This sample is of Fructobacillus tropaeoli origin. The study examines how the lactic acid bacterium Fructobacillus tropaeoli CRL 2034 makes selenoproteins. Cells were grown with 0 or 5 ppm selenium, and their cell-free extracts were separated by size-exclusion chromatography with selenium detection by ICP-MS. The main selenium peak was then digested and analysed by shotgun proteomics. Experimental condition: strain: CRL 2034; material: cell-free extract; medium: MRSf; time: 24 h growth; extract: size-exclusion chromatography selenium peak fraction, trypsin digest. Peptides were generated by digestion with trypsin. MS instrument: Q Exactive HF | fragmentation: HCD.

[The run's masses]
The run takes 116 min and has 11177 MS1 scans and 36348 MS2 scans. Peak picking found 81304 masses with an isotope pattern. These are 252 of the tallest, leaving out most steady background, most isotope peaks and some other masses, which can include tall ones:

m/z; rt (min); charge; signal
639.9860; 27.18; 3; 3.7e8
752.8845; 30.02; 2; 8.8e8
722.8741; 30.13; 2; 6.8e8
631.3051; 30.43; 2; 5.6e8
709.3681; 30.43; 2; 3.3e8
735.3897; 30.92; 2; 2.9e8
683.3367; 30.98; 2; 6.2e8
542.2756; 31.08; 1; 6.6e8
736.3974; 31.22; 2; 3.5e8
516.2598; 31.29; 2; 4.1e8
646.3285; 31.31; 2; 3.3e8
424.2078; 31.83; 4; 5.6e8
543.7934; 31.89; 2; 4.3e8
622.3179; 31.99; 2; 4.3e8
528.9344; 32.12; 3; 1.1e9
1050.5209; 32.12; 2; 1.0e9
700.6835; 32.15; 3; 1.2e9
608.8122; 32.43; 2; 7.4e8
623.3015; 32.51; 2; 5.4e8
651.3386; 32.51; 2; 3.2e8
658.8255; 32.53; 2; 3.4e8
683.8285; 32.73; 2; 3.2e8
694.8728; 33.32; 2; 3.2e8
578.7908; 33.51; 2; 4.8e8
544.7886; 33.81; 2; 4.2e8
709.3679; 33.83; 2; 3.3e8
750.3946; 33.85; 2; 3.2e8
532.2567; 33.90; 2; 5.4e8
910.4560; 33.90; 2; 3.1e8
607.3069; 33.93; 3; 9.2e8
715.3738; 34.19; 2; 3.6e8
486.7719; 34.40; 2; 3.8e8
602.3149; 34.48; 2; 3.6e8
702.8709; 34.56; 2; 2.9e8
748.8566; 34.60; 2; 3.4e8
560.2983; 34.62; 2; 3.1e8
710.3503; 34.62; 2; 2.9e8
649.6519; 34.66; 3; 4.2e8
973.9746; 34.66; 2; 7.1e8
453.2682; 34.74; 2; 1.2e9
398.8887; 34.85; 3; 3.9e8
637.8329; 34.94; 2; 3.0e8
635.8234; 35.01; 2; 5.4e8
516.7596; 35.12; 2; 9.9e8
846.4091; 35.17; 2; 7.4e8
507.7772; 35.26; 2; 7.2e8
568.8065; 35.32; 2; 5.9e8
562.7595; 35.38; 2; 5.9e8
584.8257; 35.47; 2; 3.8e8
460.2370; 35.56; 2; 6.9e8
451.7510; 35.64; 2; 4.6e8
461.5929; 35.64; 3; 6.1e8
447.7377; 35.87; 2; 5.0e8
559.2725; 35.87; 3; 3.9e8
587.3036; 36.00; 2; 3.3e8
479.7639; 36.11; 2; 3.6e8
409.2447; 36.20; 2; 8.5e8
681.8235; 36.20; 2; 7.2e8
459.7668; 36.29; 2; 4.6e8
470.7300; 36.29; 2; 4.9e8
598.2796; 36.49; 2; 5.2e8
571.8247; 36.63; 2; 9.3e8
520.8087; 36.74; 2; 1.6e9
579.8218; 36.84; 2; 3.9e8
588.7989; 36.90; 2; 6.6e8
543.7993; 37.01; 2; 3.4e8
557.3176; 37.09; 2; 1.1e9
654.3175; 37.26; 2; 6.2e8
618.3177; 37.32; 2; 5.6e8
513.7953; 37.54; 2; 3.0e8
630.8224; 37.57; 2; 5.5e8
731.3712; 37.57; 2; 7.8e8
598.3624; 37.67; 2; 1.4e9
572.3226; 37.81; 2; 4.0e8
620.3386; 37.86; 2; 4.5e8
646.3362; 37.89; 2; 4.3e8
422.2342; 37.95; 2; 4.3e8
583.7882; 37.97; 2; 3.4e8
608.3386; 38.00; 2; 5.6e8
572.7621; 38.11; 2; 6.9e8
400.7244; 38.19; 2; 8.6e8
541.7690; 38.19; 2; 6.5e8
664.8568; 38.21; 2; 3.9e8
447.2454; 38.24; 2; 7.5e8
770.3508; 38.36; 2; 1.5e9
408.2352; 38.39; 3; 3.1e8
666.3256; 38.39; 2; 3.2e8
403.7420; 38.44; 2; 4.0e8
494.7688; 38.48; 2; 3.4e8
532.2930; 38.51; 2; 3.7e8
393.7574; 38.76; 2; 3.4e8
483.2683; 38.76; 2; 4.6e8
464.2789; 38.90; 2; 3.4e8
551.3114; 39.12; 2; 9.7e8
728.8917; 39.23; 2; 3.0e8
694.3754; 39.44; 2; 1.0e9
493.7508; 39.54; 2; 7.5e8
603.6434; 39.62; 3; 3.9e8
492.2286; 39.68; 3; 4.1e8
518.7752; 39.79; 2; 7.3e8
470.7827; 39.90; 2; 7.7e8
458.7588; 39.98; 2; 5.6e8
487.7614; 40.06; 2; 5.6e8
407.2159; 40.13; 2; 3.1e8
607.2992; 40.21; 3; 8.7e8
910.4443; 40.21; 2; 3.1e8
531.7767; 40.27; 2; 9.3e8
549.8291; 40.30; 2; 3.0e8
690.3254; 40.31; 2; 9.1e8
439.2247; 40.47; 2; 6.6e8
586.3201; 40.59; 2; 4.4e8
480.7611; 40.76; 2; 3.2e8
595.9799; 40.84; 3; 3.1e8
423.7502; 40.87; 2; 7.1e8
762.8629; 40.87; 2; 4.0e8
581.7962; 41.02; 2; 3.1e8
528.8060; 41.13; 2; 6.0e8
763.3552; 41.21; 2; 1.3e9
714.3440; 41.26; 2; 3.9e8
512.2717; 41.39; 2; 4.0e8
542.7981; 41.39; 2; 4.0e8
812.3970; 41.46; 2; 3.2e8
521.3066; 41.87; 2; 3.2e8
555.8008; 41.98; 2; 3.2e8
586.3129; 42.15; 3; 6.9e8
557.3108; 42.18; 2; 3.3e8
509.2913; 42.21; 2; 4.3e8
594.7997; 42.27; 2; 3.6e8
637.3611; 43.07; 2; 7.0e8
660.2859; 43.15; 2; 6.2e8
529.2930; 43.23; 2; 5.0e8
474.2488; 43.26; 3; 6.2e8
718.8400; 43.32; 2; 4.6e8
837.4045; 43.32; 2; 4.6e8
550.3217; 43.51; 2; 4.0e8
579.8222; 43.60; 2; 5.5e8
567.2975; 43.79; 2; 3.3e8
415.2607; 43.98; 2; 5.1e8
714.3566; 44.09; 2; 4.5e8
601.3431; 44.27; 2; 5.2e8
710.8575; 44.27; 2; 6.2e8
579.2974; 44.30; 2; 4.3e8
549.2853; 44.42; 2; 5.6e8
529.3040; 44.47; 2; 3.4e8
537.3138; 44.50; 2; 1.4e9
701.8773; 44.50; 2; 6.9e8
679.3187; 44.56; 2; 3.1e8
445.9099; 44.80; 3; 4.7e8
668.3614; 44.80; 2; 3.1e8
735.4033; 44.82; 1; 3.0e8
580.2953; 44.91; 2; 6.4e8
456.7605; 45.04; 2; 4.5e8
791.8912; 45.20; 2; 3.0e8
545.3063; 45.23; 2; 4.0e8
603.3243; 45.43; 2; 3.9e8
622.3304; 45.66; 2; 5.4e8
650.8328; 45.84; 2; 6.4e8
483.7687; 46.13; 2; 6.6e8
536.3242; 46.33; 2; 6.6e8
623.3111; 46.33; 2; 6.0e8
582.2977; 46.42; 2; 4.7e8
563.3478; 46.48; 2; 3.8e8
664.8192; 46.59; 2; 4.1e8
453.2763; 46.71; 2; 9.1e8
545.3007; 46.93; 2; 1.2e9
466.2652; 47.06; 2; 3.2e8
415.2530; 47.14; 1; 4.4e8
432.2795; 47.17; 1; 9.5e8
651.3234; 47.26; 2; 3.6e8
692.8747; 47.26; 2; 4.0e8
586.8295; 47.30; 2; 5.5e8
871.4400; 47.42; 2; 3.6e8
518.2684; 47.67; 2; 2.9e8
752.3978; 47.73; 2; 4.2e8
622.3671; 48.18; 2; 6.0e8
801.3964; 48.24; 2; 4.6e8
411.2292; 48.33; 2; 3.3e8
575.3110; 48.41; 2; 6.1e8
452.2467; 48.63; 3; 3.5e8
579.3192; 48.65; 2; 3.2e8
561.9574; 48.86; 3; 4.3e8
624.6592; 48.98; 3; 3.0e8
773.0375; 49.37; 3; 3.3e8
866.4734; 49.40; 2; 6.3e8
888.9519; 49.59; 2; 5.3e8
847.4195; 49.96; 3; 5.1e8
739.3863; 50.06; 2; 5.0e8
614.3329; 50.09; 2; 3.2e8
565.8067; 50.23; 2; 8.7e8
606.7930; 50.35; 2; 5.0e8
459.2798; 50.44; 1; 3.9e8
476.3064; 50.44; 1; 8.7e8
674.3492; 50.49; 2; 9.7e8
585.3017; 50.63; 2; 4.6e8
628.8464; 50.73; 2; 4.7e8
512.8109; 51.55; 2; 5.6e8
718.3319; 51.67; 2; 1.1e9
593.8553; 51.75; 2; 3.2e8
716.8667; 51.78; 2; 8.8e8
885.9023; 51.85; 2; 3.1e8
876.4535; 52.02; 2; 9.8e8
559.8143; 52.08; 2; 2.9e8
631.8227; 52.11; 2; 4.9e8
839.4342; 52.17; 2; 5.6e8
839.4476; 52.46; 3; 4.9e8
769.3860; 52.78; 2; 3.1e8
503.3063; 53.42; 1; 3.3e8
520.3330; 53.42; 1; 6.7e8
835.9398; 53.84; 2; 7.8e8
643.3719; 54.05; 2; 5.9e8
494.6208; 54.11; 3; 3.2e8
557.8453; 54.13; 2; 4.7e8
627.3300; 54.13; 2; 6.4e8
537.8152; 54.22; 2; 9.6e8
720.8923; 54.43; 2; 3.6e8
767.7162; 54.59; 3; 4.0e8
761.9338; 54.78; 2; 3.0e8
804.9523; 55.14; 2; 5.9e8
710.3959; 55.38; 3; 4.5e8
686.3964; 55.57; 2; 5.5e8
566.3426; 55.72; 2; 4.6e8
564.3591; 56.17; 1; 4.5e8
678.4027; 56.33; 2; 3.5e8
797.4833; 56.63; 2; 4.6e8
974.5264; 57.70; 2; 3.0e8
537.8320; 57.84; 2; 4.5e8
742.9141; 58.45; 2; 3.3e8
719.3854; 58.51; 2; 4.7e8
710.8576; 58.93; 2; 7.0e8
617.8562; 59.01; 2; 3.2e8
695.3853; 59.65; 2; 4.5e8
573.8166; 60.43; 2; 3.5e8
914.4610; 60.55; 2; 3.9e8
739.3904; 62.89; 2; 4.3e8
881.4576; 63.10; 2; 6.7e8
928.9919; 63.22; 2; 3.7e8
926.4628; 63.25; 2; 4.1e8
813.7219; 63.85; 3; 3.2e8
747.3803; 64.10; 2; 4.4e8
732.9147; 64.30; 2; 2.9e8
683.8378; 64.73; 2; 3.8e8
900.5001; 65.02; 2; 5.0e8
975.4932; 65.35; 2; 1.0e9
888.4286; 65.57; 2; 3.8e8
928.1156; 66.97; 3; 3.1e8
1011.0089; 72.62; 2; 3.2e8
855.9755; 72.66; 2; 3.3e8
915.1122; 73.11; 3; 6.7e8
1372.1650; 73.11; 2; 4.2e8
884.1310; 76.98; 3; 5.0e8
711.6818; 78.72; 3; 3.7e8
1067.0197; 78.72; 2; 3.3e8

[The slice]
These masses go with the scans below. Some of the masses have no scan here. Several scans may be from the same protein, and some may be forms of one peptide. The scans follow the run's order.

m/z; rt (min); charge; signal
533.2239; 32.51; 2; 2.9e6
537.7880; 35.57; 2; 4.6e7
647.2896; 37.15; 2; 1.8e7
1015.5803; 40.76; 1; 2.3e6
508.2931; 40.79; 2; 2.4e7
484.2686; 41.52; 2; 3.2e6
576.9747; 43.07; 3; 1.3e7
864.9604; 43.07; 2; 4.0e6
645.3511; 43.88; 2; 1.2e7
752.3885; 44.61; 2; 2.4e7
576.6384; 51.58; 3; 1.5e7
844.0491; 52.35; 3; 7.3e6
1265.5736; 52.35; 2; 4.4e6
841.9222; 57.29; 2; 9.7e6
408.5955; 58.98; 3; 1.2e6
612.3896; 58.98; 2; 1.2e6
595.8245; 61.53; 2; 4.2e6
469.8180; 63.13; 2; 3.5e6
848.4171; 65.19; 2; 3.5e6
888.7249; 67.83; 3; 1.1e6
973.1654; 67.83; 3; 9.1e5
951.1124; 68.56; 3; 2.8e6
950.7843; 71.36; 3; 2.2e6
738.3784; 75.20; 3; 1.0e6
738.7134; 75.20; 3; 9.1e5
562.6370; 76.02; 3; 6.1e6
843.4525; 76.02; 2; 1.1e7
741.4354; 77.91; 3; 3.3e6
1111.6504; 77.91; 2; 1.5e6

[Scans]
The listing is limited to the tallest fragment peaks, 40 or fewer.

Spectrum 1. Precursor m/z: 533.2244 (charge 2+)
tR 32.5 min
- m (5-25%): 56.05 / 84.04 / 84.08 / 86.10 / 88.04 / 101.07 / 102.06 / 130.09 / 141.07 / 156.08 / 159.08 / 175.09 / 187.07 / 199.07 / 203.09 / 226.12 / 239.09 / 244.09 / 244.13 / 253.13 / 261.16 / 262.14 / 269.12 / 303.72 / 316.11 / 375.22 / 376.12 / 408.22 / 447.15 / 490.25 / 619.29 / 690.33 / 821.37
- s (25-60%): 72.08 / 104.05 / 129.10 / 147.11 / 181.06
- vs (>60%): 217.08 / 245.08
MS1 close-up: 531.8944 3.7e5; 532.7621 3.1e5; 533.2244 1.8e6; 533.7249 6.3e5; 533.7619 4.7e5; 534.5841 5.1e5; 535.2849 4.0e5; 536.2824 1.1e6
Proposed peptide: DEMAEDLDK (confidence 99%)
Protein: Abortive phage infection protein C-terminal domain-containing protein (R53137_KAKDMLNK_01140, A0ABM9MXQ5)
Fragment annotation: immonium E-H2O at 84.04 | immonium K-NH3 at 84.08 | immonium L/I at 86.10 | a1 at 88.04 | immonium E at 102.06 | immonium M at 104.05 | y1-H2O at 129.10 | y1-NH3 at 130.09 | y1 at 147.11 | int(MA-CO) at 175.09 | int(MA) at 203.09 | a2 at 217.08 | y2-H2O at 244.13 | b2 at 245.08 | y2 at 262.14 | int(AED) at 316.11 | y3 at 375.22 | b3 at 376.12 | b4 at 447.15 | y4 at 490.25 | y5 at 619.29 | y6 at 690.33 | y7 at 821.37

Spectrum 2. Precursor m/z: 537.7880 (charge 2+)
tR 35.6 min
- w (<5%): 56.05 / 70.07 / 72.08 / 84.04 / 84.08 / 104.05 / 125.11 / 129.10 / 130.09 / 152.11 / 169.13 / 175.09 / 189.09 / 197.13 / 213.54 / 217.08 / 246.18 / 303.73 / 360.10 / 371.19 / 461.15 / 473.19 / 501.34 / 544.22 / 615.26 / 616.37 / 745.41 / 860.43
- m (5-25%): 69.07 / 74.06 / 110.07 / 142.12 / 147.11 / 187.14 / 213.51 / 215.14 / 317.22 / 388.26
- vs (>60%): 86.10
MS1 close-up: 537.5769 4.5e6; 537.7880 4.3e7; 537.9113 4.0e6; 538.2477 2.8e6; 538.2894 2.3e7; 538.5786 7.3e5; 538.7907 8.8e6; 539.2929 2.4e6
Proposed peptide: ITDEDIAAVK (confidence 99%)
Protein: Homoserine dehydrogenase (FTRO_0021040, A0A3F3H1L4)
Fragment annotation: immonium V at 72.08 | immonium T at 74.06 | immonium E-H2O at 84.04 | immonium K-NH3 at 84.08 | immonium L/I at 86.10 | y1-H2O at 129.10 | y1-NH3 at 130.09 | y1 at 147.11 | a2 at 187.14 | int(TD-CO) at 189.09 | b2-H2O at 197.13 | b2 at 215.14 | int(TD) at 217.08 | y2 at 246.18 | y3 at 317.22 | int(DED) at 360.10 | int(DIAA) at 371.19 | y4 at 388.26 | int(TDED) at 461.15 | int(DEDI) at 473.19 | y5 at 501.34 | y6 at 616.37 | y7 at 745.41 | y8 at 860.43

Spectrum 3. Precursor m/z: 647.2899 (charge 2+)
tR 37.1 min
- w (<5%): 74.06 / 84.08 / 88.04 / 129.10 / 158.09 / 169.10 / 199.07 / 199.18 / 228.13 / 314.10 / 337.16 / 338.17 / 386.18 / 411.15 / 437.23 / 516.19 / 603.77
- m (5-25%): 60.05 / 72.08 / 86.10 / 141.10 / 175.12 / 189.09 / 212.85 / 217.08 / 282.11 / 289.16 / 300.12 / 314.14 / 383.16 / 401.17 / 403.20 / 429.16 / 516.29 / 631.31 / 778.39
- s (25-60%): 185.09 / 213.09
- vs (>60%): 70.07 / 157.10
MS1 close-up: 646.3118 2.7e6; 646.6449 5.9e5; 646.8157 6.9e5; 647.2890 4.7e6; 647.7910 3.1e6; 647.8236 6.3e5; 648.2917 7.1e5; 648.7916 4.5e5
Proposed peptide: SPDTDFDINNR (confidence 99%)
Protein: Abortive phage infection protein C-terminal domain-containing protein (R53137_KAKDMLNK_01140, A0ABM9MXQ5)
Fragment annotation: a1 at 60.05 | immonium P at 70.07 | immonium T at 74.06 | immonium L/I at 86.10 | immonium D at 88.04 | a2 at 157.10 | y1-NH3 at 158.09 | y1 at 175.12 | b2 at 185.09 | int(DT-CO) at 189.09 | int(DT-H2O) at 199.07 | int(PD) at 213.09 | int(DT) at 217.08 | int(IN) at 228.13 | b3-H2O at 282.11 | y2 at 289.16 | b3 at 300.12 | int(PDT) at 314.14 | b4-H2O at 383.16 | y3-NH3 at 386.18 | b4 at 401.17 | y3 at 403.20 | int(PDTD) at 429.16 | b5 at 516.19 | y4 at 516.29 | y10(2+) at 603.77 | y5 at 631.31 | y6 at 778.39

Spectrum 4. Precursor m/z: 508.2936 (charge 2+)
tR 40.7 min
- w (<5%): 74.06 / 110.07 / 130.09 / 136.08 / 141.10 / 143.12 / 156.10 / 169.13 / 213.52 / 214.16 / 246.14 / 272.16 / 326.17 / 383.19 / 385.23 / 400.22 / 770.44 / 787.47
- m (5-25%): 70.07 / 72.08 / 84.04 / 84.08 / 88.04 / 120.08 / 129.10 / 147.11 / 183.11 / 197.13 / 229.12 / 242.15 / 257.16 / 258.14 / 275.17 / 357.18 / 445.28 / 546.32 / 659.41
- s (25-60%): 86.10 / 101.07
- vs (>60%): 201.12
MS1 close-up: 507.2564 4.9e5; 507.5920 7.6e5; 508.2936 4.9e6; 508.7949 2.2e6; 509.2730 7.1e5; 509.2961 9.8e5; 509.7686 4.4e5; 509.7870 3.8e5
Proposed peptide: DIQITGIQK (confidence 99%)
Protein: Homoserine dehydrogenase (FTRO_0021040, A0A3F3H1L4)
Fragment annotation: immonium T at 74.06 | immonium Q-NH3 at 84.04 | immonium K-NH3 at 84.08 | immonium L/I at 86.10 | a1 at 88.04 | immonium Q at 101.07 | y1-H2O at 129.10 | y1-NH3 at 130.09 | y1 at 147.11 | a2 at 201.12 | int(IQ-CO) at 214.16 | b2 at 229.12 | int(IQ) at 242.15 | y2-H2O at 257.16 | y2-NH3 at 258.14 | int(ITG) at 272.16 | y2 at 275.17 | b3 at 357.18 | y7-H2O(2+) at 385.23 | int(QITG) at 400.22 | y4 at 445.28 | y5 at 546.32 | y6 at 659.41 | y7-NH3 at 770.44 | y7 at 787.47

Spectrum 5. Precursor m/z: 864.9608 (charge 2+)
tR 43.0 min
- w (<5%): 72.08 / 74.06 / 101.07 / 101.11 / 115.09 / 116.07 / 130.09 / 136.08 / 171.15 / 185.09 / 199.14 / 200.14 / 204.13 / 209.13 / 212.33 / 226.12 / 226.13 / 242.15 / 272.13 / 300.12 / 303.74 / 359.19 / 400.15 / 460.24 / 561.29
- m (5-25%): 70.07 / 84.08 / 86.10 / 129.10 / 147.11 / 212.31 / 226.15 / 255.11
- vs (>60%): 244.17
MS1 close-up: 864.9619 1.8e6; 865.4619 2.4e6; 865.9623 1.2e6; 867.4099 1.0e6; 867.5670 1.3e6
Proposed peptide: DRPGLSSTIQLTTDPK (confidence 90%)
Protein: Homoserine dehydrogenase (FTRO_0021040, A0A3F3H1L4)
Fragment annotation: immonium P at 70.07 | immonium T at 74.06 | immonium K-NH3 at 84.08 | immonium L/I at 86.10 | immonium Q at 101.07 | immonium K at 101.11 | y1-H2O at 129.10 | y1-NH3 at 130.09 | y1 at 147.11 | y2-H2O at 226.15 | int(IQ) at 242.15 | y2 at 244.17 | b2-NH3 at 255.11 | b2 at 272.13 | y3 at 359.19 | y4 at 460.24 | y5 at 561.29

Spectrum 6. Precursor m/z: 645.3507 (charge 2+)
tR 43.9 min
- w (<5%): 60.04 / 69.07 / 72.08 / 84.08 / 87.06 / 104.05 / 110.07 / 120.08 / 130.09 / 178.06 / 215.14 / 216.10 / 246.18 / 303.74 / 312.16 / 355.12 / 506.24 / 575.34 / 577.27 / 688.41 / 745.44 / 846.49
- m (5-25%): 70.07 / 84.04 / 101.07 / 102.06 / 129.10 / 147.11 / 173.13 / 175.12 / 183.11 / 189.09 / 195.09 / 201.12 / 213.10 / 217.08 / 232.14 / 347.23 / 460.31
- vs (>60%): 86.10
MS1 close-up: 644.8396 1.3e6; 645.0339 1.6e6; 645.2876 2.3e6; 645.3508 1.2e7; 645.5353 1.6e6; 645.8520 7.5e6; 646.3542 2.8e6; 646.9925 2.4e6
Proposed peptide: ISENTGLDLTVK (confidence 99%)
Protein: Homoserine dehydrogenase (FTRO_0021040, A0A3F3H1L4)
Fragment annotation: immonium S at 60.04 | immonium V at 72.08 | immonium E-H2O at 84.04 | immonium K-NH3 at 84.08 | immonium L/I at 86.10 | immonium N at 87.06 | immonium E at 102.06 | y1-H2O at 129.10 | y1-NH3 at 130.09 | y1 at 147.11 | a2 at 173.13 | b2-H2O at 183.11 | int(SE-CO) at 189.09 | b2 at 201.12 | int(LT) at 215.14 | int(NT) at 216.10 | int(SE) at 217.08 | y2 at 246.18 | b3-H2O at 312.16 | y3 at 347.23 | y4 at 460.31 | y5 at 575.34 | y6 at 688.41 | y7 at 745.44 | y8 at 846.49

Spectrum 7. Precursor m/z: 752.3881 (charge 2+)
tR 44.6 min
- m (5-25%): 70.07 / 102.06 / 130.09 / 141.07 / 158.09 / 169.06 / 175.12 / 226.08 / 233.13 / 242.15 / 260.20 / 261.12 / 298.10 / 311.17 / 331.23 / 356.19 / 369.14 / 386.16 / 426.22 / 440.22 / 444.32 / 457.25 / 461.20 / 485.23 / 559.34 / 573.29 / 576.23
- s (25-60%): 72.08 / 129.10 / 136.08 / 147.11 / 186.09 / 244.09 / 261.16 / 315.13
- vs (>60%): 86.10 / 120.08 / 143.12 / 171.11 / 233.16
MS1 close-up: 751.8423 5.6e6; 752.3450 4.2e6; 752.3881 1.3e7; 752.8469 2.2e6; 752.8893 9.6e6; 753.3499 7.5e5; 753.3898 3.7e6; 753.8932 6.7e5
Proposed peptide: AVANEPYAEDIAIK (confidence 99%)
Protein: Abortive phage infection protein C-terminal domain-containing protein (R53137_KAKDMLNK_01140, A0ABM9MXQ5)
Fragment annotation: immonium P at 70.07 | immonium V at 72.08 | immonium L/I at 86.10 | immonium E at 102.06 | y1-H2O at 129.10 | y1-NH3 at 130.09 | immonium Y at 136.08 | a2 at 143.12 | y1 at 147.11 | int(AN-CO) at 158.09 | b2 at 171.11 | int(AN) at 186.09 | int(NE-H2O) at 226.08 | int(PY-CO) at 233.13 | b3 at 242.15 | int(NE) at 244.09 | y2 at 260.20 | int(PY) at 261.12 | int(ANE) at 315.13 | y3 at 331.23 | b4 at 356.19 | y4 at 444.32 | int(EPYA) at 461.20 | b5 at 485.23 | y5 at 559.34 | int(PYAED) at 576.23

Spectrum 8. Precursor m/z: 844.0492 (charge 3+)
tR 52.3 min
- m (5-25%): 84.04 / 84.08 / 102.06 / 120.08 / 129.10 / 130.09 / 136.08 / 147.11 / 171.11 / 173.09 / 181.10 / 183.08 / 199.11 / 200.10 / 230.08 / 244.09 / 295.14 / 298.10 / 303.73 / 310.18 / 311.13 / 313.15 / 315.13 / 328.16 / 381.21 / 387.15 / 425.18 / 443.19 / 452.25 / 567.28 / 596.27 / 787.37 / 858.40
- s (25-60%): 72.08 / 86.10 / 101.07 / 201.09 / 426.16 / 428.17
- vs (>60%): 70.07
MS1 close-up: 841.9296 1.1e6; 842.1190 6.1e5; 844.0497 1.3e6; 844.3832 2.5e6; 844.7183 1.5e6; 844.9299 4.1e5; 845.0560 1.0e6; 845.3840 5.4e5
Proposed peptide: QAQDLGFAEADPTNDVAGYDAAYK (confidence 90%)
Protein: Homoserine dehydrogenase (FTRO_0021040, A0A3F3H1L4)
Fragment annotation: immonium P at 70.07 | immonium V at 72.08 | immonium E-H2O at 84.04 | immonium K-NH3 at 84.08 | immonium L/I at 86.10 | a1 at 101.07 | immonium E at 102.06 | immonium F at 120.08 | y1-H2O at 129.10 | y1-NH3 at 130.09 | immonium Y at 136.08 | y1 at 147.11 | int(LG) at 171.11 | int(AE-CO) at 173.09 | int(PT-H2O) at 181.10 | b2-NH3 at 183.08 | int(PT) at 199.11 | b2 at 200.10 | int(AE) at 201.09 | int(ND) at 230.08 | int(QD) at 244.09 | int(PTN-H2O) at 295.14 | y2 at 310.18 | b3-NH3 at 311.13 | int(PTN) at 313.15 | int(AQD) at 315.13 | b3 at 328.16 | y3 at 381.21 | int(AEAD) at 387.15 | b4-H2O at 425.18 | b4-NH3 at 426.16 | int(DPTN) at 428.17 | b4 at 443.19 | y4 at 452.25 | y5 at 567.28 | b6-NH3 at 596.27 | y7 at 787.37 | y8 at 858.40

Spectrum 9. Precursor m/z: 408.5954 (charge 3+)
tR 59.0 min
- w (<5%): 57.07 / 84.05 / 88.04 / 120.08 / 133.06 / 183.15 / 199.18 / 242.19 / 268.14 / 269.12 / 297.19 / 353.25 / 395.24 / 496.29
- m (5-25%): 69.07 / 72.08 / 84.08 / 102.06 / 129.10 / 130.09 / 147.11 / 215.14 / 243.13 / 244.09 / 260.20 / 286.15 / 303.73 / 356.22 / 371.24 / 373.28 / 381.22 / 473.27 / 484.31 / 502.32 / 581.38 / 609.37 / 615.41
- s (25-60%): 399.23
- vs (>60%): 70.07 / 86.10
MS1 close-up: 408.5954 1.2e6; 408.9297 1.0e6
Proposed peptide: ERLPIIELLK (confidence 99%)
Protein: Abortive phage infection protein C-terminal domain-containing protein (R53137_KAKDMLNK_01140, A0ABM9MXQ5)
Fragment annotation: immonium P at 70.07 | immonium E-H2O at 84.05 | immonium K-NH3 at 84.08 | immonium L/I at 86.10 | a1 at 102.06 | y1-H2O at 129.10 | y1-NH3 at 130.09 | y1 at 147.11 | int(IE-CO) at 215.14 | y2-H2O at 242.19 | int(IE) at 243.13 | y2 at 260.20 | b2-H2O at 268.14 | b2-NH3 at 269.12 | b2 at 286.15 | int(IIE) at 356.22 | a3 at 371.24 | y3 at 373.28 | b3-H2O at 381.22 | b3 at 399.23 | y4-H2O at 484.31 | b4 at 496.29 | y4 at 502.32 | a5 at 581.38 | b5 at 609.37 | y5 at 615.41

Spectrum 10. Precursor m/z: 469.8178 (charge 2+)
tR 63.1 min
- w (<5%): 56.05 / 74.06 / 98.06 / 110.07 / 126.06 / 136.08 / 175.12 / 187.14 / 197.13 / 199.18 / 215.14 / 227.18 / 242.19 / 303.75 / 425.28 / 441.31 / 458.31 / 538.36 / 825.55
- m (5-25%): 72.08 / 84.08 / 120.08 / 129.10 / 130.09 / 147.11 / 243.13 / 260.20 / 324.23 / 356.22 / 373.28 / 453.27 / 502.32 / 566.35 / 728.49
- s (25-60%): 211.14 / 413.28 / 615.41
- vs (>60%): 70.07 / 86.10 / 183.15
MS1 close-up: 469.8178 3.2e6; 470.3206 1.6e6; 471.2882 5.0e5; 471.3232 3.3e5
Against scan 9, this peptide measures about 285.14 Da lighter. Recurring here: scan 9's y1, y2, y3, y4 and y5. Moved by the same mass: scan 9's b4 to 211.14 (b2 here), b5 to 324.23 (b3 here).
Proposed peptide: LPIIELLK (confidence 99%)
Protein: Abortive phage infection protein C-terminal domain-containing protein (R53137_KAKDMLNK_01140, A0ABM9MXQ5)
Fragment annotation: immonium P at 70.07 | immonium K-NH3 at 84.08 | immonium L/I at 86.10 | y1-H2O at 129.10 | y1-NH3 at 130.09 | y1 at 147.11 | a2 at 183.15 | int(II-CO) at 199.18 | b2 at 211.14 | int(IE-CO) at 215.14 | int(II) at 227.18 | y2-H2O at 242.19 | int(IE) at 243.13 | y2 at 260.20 | b3 at 324.23 | int(IIE) at 356.22 | y3 at 373.28 | y7(2+) at 413.28 | int(PIIE) at 453.27 | y4 at 502.32 | a5 at 538.36 | b5 at 566.35 | y5 at 615.41 | y6 at 728.49 | y7 at 825.55

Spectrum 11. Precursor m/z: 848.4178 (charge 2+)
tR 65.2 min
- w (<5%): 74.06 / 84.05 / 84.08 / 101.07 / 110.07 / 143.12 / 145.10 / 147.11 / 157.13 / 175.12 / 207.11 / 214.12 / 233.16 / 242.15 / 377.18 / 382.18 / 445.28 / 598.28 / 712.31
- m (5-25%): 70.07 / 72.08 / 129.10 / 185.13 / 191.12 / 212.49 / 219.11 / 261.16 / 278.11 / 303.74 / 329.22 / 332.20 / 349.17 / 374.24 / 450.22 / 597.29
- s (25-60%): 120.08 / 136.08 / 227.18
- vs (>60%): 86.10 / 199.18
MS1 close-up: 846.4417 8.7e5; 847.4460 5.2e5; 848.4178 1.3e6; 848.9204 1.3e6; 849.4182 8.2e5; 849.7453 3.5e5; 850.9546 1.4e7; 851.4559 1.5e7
Proposed peptide: LLFAYNVYDFTSDK (confidence 99%)
Protein: Abortive phage infection protein C-terminal domain-containing protein (R53137_KAKDMLNK_01140, A0ABM9MXQ5)
Fragment annotation: immonium V at 72.08 | immonium T at 74.06 | immonium K-NH3 at 84.08 | immonium L/I at 86.10 | immonium F at 120.08 | y1-H2O at 129.10 | immonium Y at 136.08 | y1 at 147.11 | int(FA-CO) at 191.12 | a2 at 199.18 | int(NV) at 214.12 | int(FA) at 219.11 | b2 at 227.18 | int(LF-CO) at 233.16 | int(LF) at 261.16 | int(YN) at 278.11 | int(LFA) at 332.20 | y3 at 349.17 | b3 at 374.24 | int(YNV) at 377.18 | int(FAY) at 382.18 | b4 at 445.28 | y4 at 450.22 | y5 at 597.29 | y6 at 712.31

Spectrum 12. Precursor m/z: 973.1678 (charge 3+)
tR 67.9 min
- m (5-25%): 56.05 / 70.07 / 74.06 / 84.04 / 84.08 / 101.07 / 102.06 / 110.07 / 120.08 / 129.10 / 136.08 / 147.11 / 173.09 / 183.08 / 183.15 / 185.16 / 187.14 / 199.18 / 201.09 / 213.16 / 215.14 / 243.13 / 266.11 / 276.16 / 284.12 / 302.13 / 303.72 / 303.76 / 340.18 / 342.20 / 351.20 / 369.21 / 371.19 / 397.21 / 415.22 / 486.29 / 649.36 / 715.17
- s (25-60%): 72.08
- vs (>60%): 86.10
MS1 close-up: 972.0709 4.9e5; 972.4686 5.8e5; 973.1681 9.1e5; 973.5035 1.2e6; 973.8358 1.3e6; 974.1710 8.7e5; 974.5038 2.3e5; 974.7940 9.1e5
Proposed peptide: EATLLDLAALHTLNTNELGYDYPIEK (confidence 90%)
Protein: Ribosomal protein S18 acetylase RimI and related acetyltransferases (RimI) (R53137_KAKDMLNK_00691, A0ABN9YTN4)
Fragment annotation: immonium P at 70.07 | y1(2+) at 74.06 | immonium E-H2O at 84.04 | immonium K-NH3 at 84.08 | immonium L/I at 86.10 | a1 at 102.06 | immonium H at 110.07 | y1-H2O at 129.10 | immonium Y at 136.08 | y1 at 147.11 | a2 at 173.09 | b2-H2O at 183.08 | int(TL-CO) at 187.14 | b2 at 201.09 | int(TL) at 215.14 | int(EL) at 243.13 | y2 at 276.16 | b3-H2O at 284.12 | b3 at 302.13 | int(PIE) at 340.18 | int(LLD) at 342.20 | int(DLAA) at 371.19 | b4-H2O at 397.21 | b4 at 415.22 | y4 at 486.29 | y5 at 649.36

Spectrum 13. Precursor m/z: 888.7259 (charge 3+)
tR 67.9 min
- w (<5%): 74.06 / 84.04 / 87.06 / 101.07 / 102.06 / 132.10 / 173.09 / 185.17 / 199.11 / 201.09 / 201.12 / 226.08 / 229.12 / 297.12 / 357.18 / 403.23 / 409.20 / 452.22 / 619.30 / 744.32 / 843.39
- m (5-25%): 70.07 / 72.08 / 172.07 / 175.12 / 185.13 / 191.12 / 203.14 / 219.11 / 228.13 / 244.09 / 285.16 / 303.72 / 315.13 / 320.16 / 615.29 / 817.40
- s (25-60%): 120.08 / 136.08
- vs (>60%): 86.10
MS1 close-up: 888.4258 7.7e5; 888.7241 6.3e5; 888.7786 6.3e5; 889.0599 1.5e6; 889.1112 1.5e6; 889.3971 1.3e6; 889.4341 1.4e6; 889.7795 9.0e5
Proposed peptide: unidentified

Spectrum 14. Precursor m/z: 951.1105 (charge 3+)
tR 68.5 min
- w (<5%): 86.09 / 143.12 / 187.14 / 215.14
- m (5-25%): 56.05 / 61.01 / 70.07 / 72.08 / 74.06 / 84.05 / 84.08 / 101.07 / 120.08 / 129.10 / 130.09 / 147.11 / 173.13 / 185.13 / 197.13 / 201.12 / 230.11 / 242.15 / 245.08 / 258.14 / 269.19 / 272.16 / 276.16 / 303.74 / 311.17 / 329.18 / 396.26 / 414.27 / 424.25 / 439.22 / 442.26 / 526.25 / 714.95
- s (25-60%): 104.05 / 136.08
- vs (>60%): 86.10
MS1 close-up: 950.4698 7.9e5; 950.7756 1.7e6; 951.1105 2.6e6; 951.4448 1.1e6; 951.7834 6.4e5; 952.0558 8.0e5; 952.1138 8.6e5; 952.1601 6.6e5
Proposed peptide: SLAGIVN[Deamidated]GTTNYMLTQMADNDLSYEK selected as M+1 (confidence 60%); or SLAGIVNGTTN[Deamidated]YMLTQMADNDLSYEK selected as M+1 (confidence 10%); or SLAGIVNGTTNYMLTQMADN[Deamidated]DLSYEK selected as M+1 (confidence 10%)
Protein: Homoserine dehydrogenase (FTRO_0021040, A0A3F3H1L4)
Fragment annotation for the leading candidate: immonium V at 72.08 | y1(2+) at 74.06 | immonium E-H2O at 84.05 | immonium K-NH3 at 84.08 | immonium L/I at 86.10 | immonium Q at 101.07 | immonium M at 104.05 | y1-H2O at 129.10 | y1-NH3 at 130.09 | immonium Y at 136.08 | y1 at 147.11 | a2 at 173.13 | int(LA) at 185.13 | int(LT-CO) at 187.14 | int(LT-H2O) at 197.13 | b2 at 201.12 | int(LT) at 215.14 | int(TQ) at 230.11 | int(LAG) at 242.15 | y2-H2O at 258.14 | b3 at 272.16 | y2 at 276.16 | b4-H2O at 311.17 | b4 at 329.18 | a5 at 414.27 | b5-H2O at 424.25 | y3 at 439.22 | b5 at 442.26 | y4 at 526.25

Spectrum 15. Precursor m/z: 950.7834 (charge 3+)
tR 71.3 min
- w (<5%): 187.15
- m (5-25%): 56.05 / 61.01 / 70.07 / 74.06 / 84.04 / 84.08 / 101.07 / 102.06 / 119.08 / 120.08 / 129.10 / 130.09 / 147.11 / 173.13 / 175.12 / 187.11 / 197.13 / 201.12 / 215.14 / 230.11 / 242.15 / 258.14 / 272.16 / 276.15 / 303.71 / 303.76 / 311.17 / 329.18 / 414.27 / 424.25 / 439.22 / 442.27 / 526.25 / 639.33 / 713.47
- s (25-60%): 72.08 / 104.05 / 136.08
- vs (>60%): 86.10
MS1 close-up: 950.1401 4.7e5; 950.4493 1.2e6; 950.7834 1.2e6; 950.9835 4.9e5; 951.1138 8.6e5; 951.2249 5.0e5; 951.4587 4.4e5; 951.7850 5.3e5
Proposed peptide: SLAGIVNGTTNYMLTQMADNDLSYEK selected as M+1 (confidence 80%)
Protein: Homoserine dehydrogenase (FTRO_0021040, A0A3F3H1L4), if the peptide is right
Fragment annotation: immonium V at 72.08 | y1(2+) at 74.06 | immonium E-H2O at 84.04 | immonium K-NH3 at 84.08 | immonium L/I at 86.10 | immonium Q at 101.07 | immonium E at 102.06 | immonium M at 104.05 | y1-H2O at 129.10 | y1-NH3 at 130.09 | immonium Y at 136.08 | y1 at 147.11 | a2 at 173.13 | int(LT-CO) at 187.15 | int(LT-H2O) at 197.13 | b2 at 201.12 | int(LT) at 215.14 | int(TQ) at 230.11 | int(LAG) at 242.15 | y2-H2O at 258.14 | b3 at 272.16 | y2 at 276.15 | b4-H2O at 311.17 | b4 at 329.18 | a5 at 414.27 | b5-H2O at 424.25 | y3 at 439.22 | b5 at 442.27 | y4 at 526.25 | y5 at 639.33

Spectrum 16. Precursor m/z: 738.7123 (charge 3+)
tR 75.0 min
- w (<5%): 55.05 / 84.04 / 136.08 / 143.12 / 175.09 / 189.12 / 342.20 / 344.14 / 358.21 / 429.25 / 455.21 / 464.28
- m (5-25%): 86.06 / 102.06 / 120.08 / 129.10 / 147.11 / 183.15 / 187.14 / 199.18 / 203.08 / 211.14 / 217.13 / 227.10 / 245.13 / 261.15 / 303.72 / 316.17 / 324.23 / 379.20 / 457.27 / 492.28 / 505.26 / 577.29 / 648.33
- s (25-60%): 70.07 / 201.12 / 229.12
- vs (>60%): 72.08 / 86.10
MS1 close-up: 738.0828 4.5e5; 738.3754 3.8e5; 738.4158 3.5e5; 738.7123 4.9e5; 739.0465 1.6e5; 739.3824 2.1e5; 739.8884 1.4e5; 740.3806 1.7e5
Proposed peptide: DILDDPEIDLVVEVAGGTGSAK selected as M+1 (confidence 60%)
Protein: Homoserine dehydrogenase (FTRO_0021040, A0A3F3H1L4), if the peptide is right
Fragment annotation: immonium P at 70.07 | immonium V at 72.08 | immonium E-H2O at 84.04 | immonium L/I at 86.10 | immonium E at 102.06 | y1-H2O at 129.10 | y1 at 147.11 | a2 at 201.12 | int(PE) at 227.10 | b2 at 229.12 | b3 at 342.20 | int(LDD) at 344.14 | int(DPEI) at 455.21 | y7 at 577.29 | y8 at 648.33

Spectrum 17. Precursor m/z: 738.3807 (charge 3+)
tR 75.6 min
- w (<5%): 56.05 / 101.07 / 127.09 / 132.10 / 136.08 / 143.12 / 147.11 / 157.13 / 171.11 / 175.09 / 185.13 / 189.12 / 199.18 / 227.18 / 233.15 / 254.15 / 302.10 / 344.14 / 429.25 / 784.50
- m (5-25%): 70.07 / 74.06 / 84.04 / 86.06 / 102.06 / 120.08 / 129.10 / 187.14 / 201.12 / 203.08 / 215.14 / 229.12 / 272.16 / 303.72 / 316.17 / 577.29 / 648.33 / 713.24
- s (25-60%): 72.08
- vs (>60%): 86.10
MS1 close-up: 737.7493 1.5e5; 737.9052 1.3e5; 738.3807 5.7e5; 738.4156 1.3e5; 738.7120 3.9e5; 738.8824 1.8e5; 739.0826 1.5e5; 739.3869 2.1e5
Proposed peptide: DILDDPEIDLVVEVAGGTGSAK (confidence 60%)
Protein: Homoserine dehydrogenase (FTRO_0021040, A0A3F3H1L4), if the peptide is right
Fragment annotation: immonium P at 70.07 | immonium V at 72.08 | y1(2+) at 74.06 | immonium E-H2O at 84.04 | immonium L/I at 86.10 | immonium E at 102.06 | y1-H2O at 129.10 | int(VA-CO) at 143.12 | y1 at 147.11 | int(VA) at 171.11 | int(IL-CO) at 199.18 | a2 at 201.12 | int(IL) at 227.18 | b2 at 229.12 | int(LDD) at 344.14 | y7 at 577.29 | y8 at 648.33

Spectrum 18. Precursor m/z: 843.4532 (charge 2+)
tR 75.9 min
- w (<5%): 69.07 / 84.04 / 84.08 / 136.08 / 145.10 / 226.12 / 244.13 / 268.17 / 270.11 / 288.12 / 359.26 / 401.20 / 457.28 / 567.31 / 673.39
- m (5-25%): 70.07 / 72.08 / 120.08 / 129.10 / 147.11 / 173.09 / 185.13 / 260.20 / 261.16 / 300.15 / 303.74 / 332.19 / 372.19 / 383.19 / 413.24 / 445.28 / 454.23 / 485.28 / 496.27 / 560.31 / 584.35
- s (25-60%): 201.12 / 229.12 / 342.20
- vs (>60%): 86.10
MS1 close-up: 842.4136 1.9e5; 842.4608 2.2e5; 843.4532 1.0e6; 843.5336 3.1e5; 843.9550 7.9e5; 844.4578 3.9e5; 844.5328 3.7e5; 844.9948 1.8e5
Proposed peptide: DLIATAGEELLDLANK (confidence 99%)
Protein: Homoserine dehydrogenase (FTRO_0021040, A0A3F3H1L4)
Fragment annotation: immonium E-H2O at 84.04 | immonium K-NH3 at 84.08 | immonium L/I at 86.10 | y1-H2O at 129.10 | int(AT-CO) at 145.10 | y1 at 147.11 | int(AT) at 173.09 | int(IA) at 185.13 | a2 at 201.12 | b2 at 229.12 | y2-NH3 at 244.13 | y2 at 261.16 | int(DLA) at 300.15 | y3 at 332.19 | b3 at 342.20 | b4 at 413.24 | y4 at 445.28 | b5-H2O at 496.27 | y5 at 560.31 | b6-H2O at 567.31 | y6 at 673.39

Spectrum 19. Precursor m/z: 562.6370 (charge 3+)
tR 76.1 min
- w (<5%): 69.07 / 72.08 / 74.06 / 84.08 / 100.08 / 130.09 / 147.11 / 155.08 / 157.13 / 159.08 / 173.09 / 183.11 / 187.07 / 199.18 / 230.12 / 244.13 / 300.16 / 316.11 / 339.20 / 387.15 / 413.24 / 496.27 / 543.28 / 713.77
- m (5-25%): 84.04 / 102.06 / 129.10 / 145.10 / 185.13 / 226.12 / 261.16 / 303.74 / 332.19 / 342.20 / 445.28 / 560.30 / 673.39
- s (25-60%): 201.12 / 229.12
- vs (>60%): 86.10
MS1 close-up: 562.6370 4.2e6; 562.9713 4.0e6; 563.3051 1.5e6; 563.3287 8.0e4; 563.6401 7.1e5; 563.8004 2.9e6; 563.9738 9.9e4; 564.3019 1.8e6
Same neutral mass as scan 18, at another charge and at about the same time. Recurring here: scan 18's b3, b4, y1, y2, y3, y4, y5 and y6.
Proposed peptide: DLIATAGEELLDLANK (confidence 99%)
Protein: Homoserine dehydrogenase (FTRO_0021040, A0A3F3H1L4)
Fragment annotation: y1(2+) at 74.06 | immonium E-H2O at 84.04 | immonium K-NH3 at 84.08 | immonium L/I at 86.10 | immonium E at 102.06 | y1-H2O at 129.10 | y1-NH3 at 130.09 | int(AT-CO) at 145.10 | y1 at 147.11 | int(AT-H2O) at 155.08 | int(IA-CO) at 157.13 | int(GE-CO) at 159.08 | int(AT) at 173.09 | int(IA) at 185.13 | int(GE) at 187.07 | a2 at 201.12 | b2 at 229.12 | y2-NH3 at 244.13 | y2 at 261.16 | int(DLA) at 300.16 | int(GEE) at 316.11 | y3 at 332.19 | b3 at 342.20 | int(AGEE) at 387.15 | b4 at 413.24 | y4 at 445.28 | b5-H2O at 496.27 | y5-NH3 at 543.28 | y5 at 560.30 | y6 at 673.39

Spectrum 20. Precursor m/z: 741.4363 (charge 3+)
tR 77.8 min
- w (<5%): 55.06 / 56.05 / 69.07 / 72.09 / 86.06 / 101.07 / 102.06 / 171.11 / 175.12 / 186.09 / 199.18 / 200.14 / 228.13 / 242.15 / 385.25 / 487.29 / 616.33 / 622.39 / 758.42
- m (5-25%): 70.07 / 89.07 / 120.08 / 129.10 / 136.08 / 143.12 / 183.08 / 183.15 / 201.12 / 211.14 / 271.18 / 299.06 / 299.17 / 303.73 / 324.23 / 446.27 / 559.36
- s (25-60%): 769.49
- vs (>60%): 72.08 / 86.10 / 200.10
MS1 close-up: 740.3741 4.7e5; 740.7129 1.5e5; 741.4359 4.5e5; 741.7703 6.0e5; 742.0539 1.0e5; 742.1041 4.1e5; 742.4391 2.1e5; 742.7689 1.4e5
Proposed peptide: AQVPLLYEAAVAGGIPIIGTLR (confidence 90%)
Protein: Homoserine dehydrogenase (FTRO_0021040, A0A3F3H1L4)
Fragment annotation: immonium P at 70.07 | immonium V at 72.08 | immonium L/I at 86.10 | immonium Q at 101.07 | immonium E at 102.06 | immonium Y at 136.08 | int(AV-CO) at 143.12 | int(AV) at 171.11 | y1 at 175.12 | b2-NH3 at 183.08 | int(PL-CO) at 183.15 | int(AGG) at 186.09 | b2 at 200.10 | int(QV-CO) at 200.14 | int(PL) at 211.14 | int(QV) at 228.13 | int(AAV) at 242.15 | a3 at 271.18 | b3 at 299.17 | int(PLL) at 324.23 | y7(2+) at 385.25 | y4 at 446.27 | int(PLLY) at 487.29 | y5 at 559.36 | int(PLLYE) at 616.33 | b6 at 622.39 | y7 at 769.49

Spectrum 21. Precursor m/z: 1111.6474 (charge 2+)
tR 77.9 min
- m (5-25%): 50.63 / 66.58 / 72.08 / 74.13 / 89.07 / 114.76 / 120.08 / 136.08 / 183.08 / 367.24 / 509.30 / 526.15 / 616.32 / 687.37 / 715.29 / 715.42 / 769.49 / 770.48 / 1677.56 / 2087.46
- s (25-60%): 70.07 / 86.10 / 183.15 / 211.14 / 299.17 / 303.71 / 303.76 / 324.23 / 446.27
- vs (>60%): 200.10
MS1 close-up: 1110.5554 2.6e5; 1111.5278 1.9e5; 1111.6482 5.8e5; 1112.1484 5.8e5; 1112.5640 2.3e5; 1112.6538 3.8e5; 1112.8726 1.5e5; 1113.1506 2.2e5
The same neutral mass as scan 20, in a different charge state and at about the same time. Recurring here: that scan's b2, b3, y4 and y7.
Proposed peptide: AQVPLLYEAAVAGGIPIIGTLR (confidence 60%)
Protein: Homoserine dehydrogenase (FTRO_0021040, A0A3F3H1L4), if the peptide is right
Fragment annotation: immonium P at 70.07 | immonium V at 72.08 | immonium L/I at 86.10 | immonium Y at 136.08 | b2-NH3 at 183.08 | int(PL-CO) at 183.15 | b2 at 200.10 | int(PL) at 211.14 | b3 at 299.17 | int(PLL) at 324.23 | y4 at 446.27 | b5 at 509.30 | int(PLLYEA) at 687.37 | y7 at 769.49

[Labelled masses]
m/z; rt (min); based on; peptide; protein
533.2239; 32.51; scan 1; DEMAEDLDK; Abortive phage infection protein C-terminal domain-containing protein (A0ABM9MXQ5)
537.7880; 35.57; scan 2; ITDEDIAAVK; Homoserine dehydrogenase (A0A3F3H1L4)
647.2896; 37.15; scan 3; SPDTDFDINNR; Abortive phage infection protein C-terminal domain-containing protein (A0ABM9MXQ5)
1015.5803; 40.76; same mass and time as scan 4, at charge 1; DIQITGIQK; Homoserine dehydrogenase (A0A3F3H1L4)
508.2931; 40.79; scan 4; DIQITGIQK; Homoserine dehydrogenase (A0A3F3H1L4)
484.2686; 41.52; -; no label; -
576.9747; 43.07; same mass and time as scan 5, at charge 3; DRPGLSSTIQLTTDPK; Homoserine dehydrogenase (A0A3F3H1L4)
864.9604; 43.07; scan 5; DRPGLSSTIQLTTDPK; Homoserine dehydrogenase (A0A3F3H1L4)
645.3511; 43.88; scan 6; ISENTGLDLTVK; Homoserine dehydrogenase (A0A3F3H1L4)
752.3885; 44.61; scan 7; AVANEPYAEDIAIK; Abortive phage infection protein C-terminal domain-containing protein (A0ABM9MXQ5)
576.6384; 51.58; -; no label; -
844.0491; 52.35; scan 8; QAQDLGFAEADPTNDVAGYDAAYK; Homoserine dehydrogenase (A0A3F3H1L4)
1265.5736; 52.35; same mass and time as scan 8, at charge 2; QAQDLGFAEADPTNDVAGYDAAYK; Homoserine dehydrogenase (A0A3F3H1L4)
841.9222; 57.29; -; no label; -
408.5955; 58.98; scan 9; ERLPIIELLK; Abortive phage infection protein C-terminal domain-containing protein (A0ABM9MXQ5)
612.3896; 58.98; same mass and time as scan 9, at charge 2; ERLPIIELLK; Abortive phage infection protein C-terminal domain-containing protein (A0ABM9MXQ5)
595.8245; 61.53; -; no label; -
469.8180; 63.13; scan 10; LPIIELLK; Abortive phage infection protein C-terminal domain-containing protein (A0ABM9MXQ5)
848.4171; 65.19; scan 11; LLFAYNVYDFTSDK; Abortive phage infection protein C-terminal domain-containing protein (A0ABM9MXQ5)
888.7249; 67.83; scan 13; no label; -
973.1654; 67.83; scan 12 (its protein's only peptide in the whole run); EATLLDLAALHTLNTNELGYDYPIEK; Ribosomal protein S18 acetylase RimI and related acetyltransferases (RimI) (A0ABN9YTN4) (rests on one peptide)
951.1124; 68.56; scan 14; SLAGIVN[Deamidated]GTTNYMLTQMADNDLSYEK selected as M+1 (uncertain); Homoserine dehydrogenase (A0A3F3H1L4)
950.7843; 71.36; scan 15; SLAGIVNGTTNYMLTQMADNDLSYEK selected as M+1 (uncertain); Homoserine dehydrogenase (A0A3F3H1L4), if the peptide is right
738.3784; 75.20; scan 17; DILDDPEIDLVVEVAGGTGSAK (uncertain); Homoserine dehydrogenase (A0A3F3H1L4), if the peptide is right
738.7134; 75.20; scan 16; DILDDPEIDLVVEVAGGTGSAK selected as M+1 (uncertain); Homoserine dehydrogenase (A0A3F3H1L4), if the peptide is right
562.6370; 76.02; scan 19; DLIATAGEELLDLANK; Homoserine dehydrogenase (A0A3F3H1L4)
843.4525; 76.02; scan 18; DLIATAGEELLDLANK; Homoserine dehydrogenase (A0A3F3H1L4)
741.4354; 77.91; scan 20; AQVPLLYEAAVAGGIPIIGTLR; Homoserine dehydrogenase (A0A3F3H1L4)
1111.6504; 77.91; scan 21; AQVPLLYEAAVAGGIPIIGTLR (uncertain); Homoserine dehydrogenase (A0A3F3H1L4), if the peptide is right

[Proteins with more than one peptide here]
- Scans 1, 3, 7, 9, 10 and 11: 6 peptides of Abortive phage infection protein C-terminal domain-containing protein (R53137_KAKDMLNK_01140, A0ABM9MXQ5). These scans cover residues 64-74, 120-128, 173-186 and 191-214 of its 385 residues.
- Scans 2, 4, 5, 6, 8, 14, 18, 19 and 20: 8 peptides of Homoserine dehydrogenase (FTRO_0021040, A0A3F3H1L4). These scans cover residues 28-39, 49-64, 105-142, 152-177, 181-204 and 221-239 of its 416 residues. Scans 15, 16, 17 and 21 may belong here too.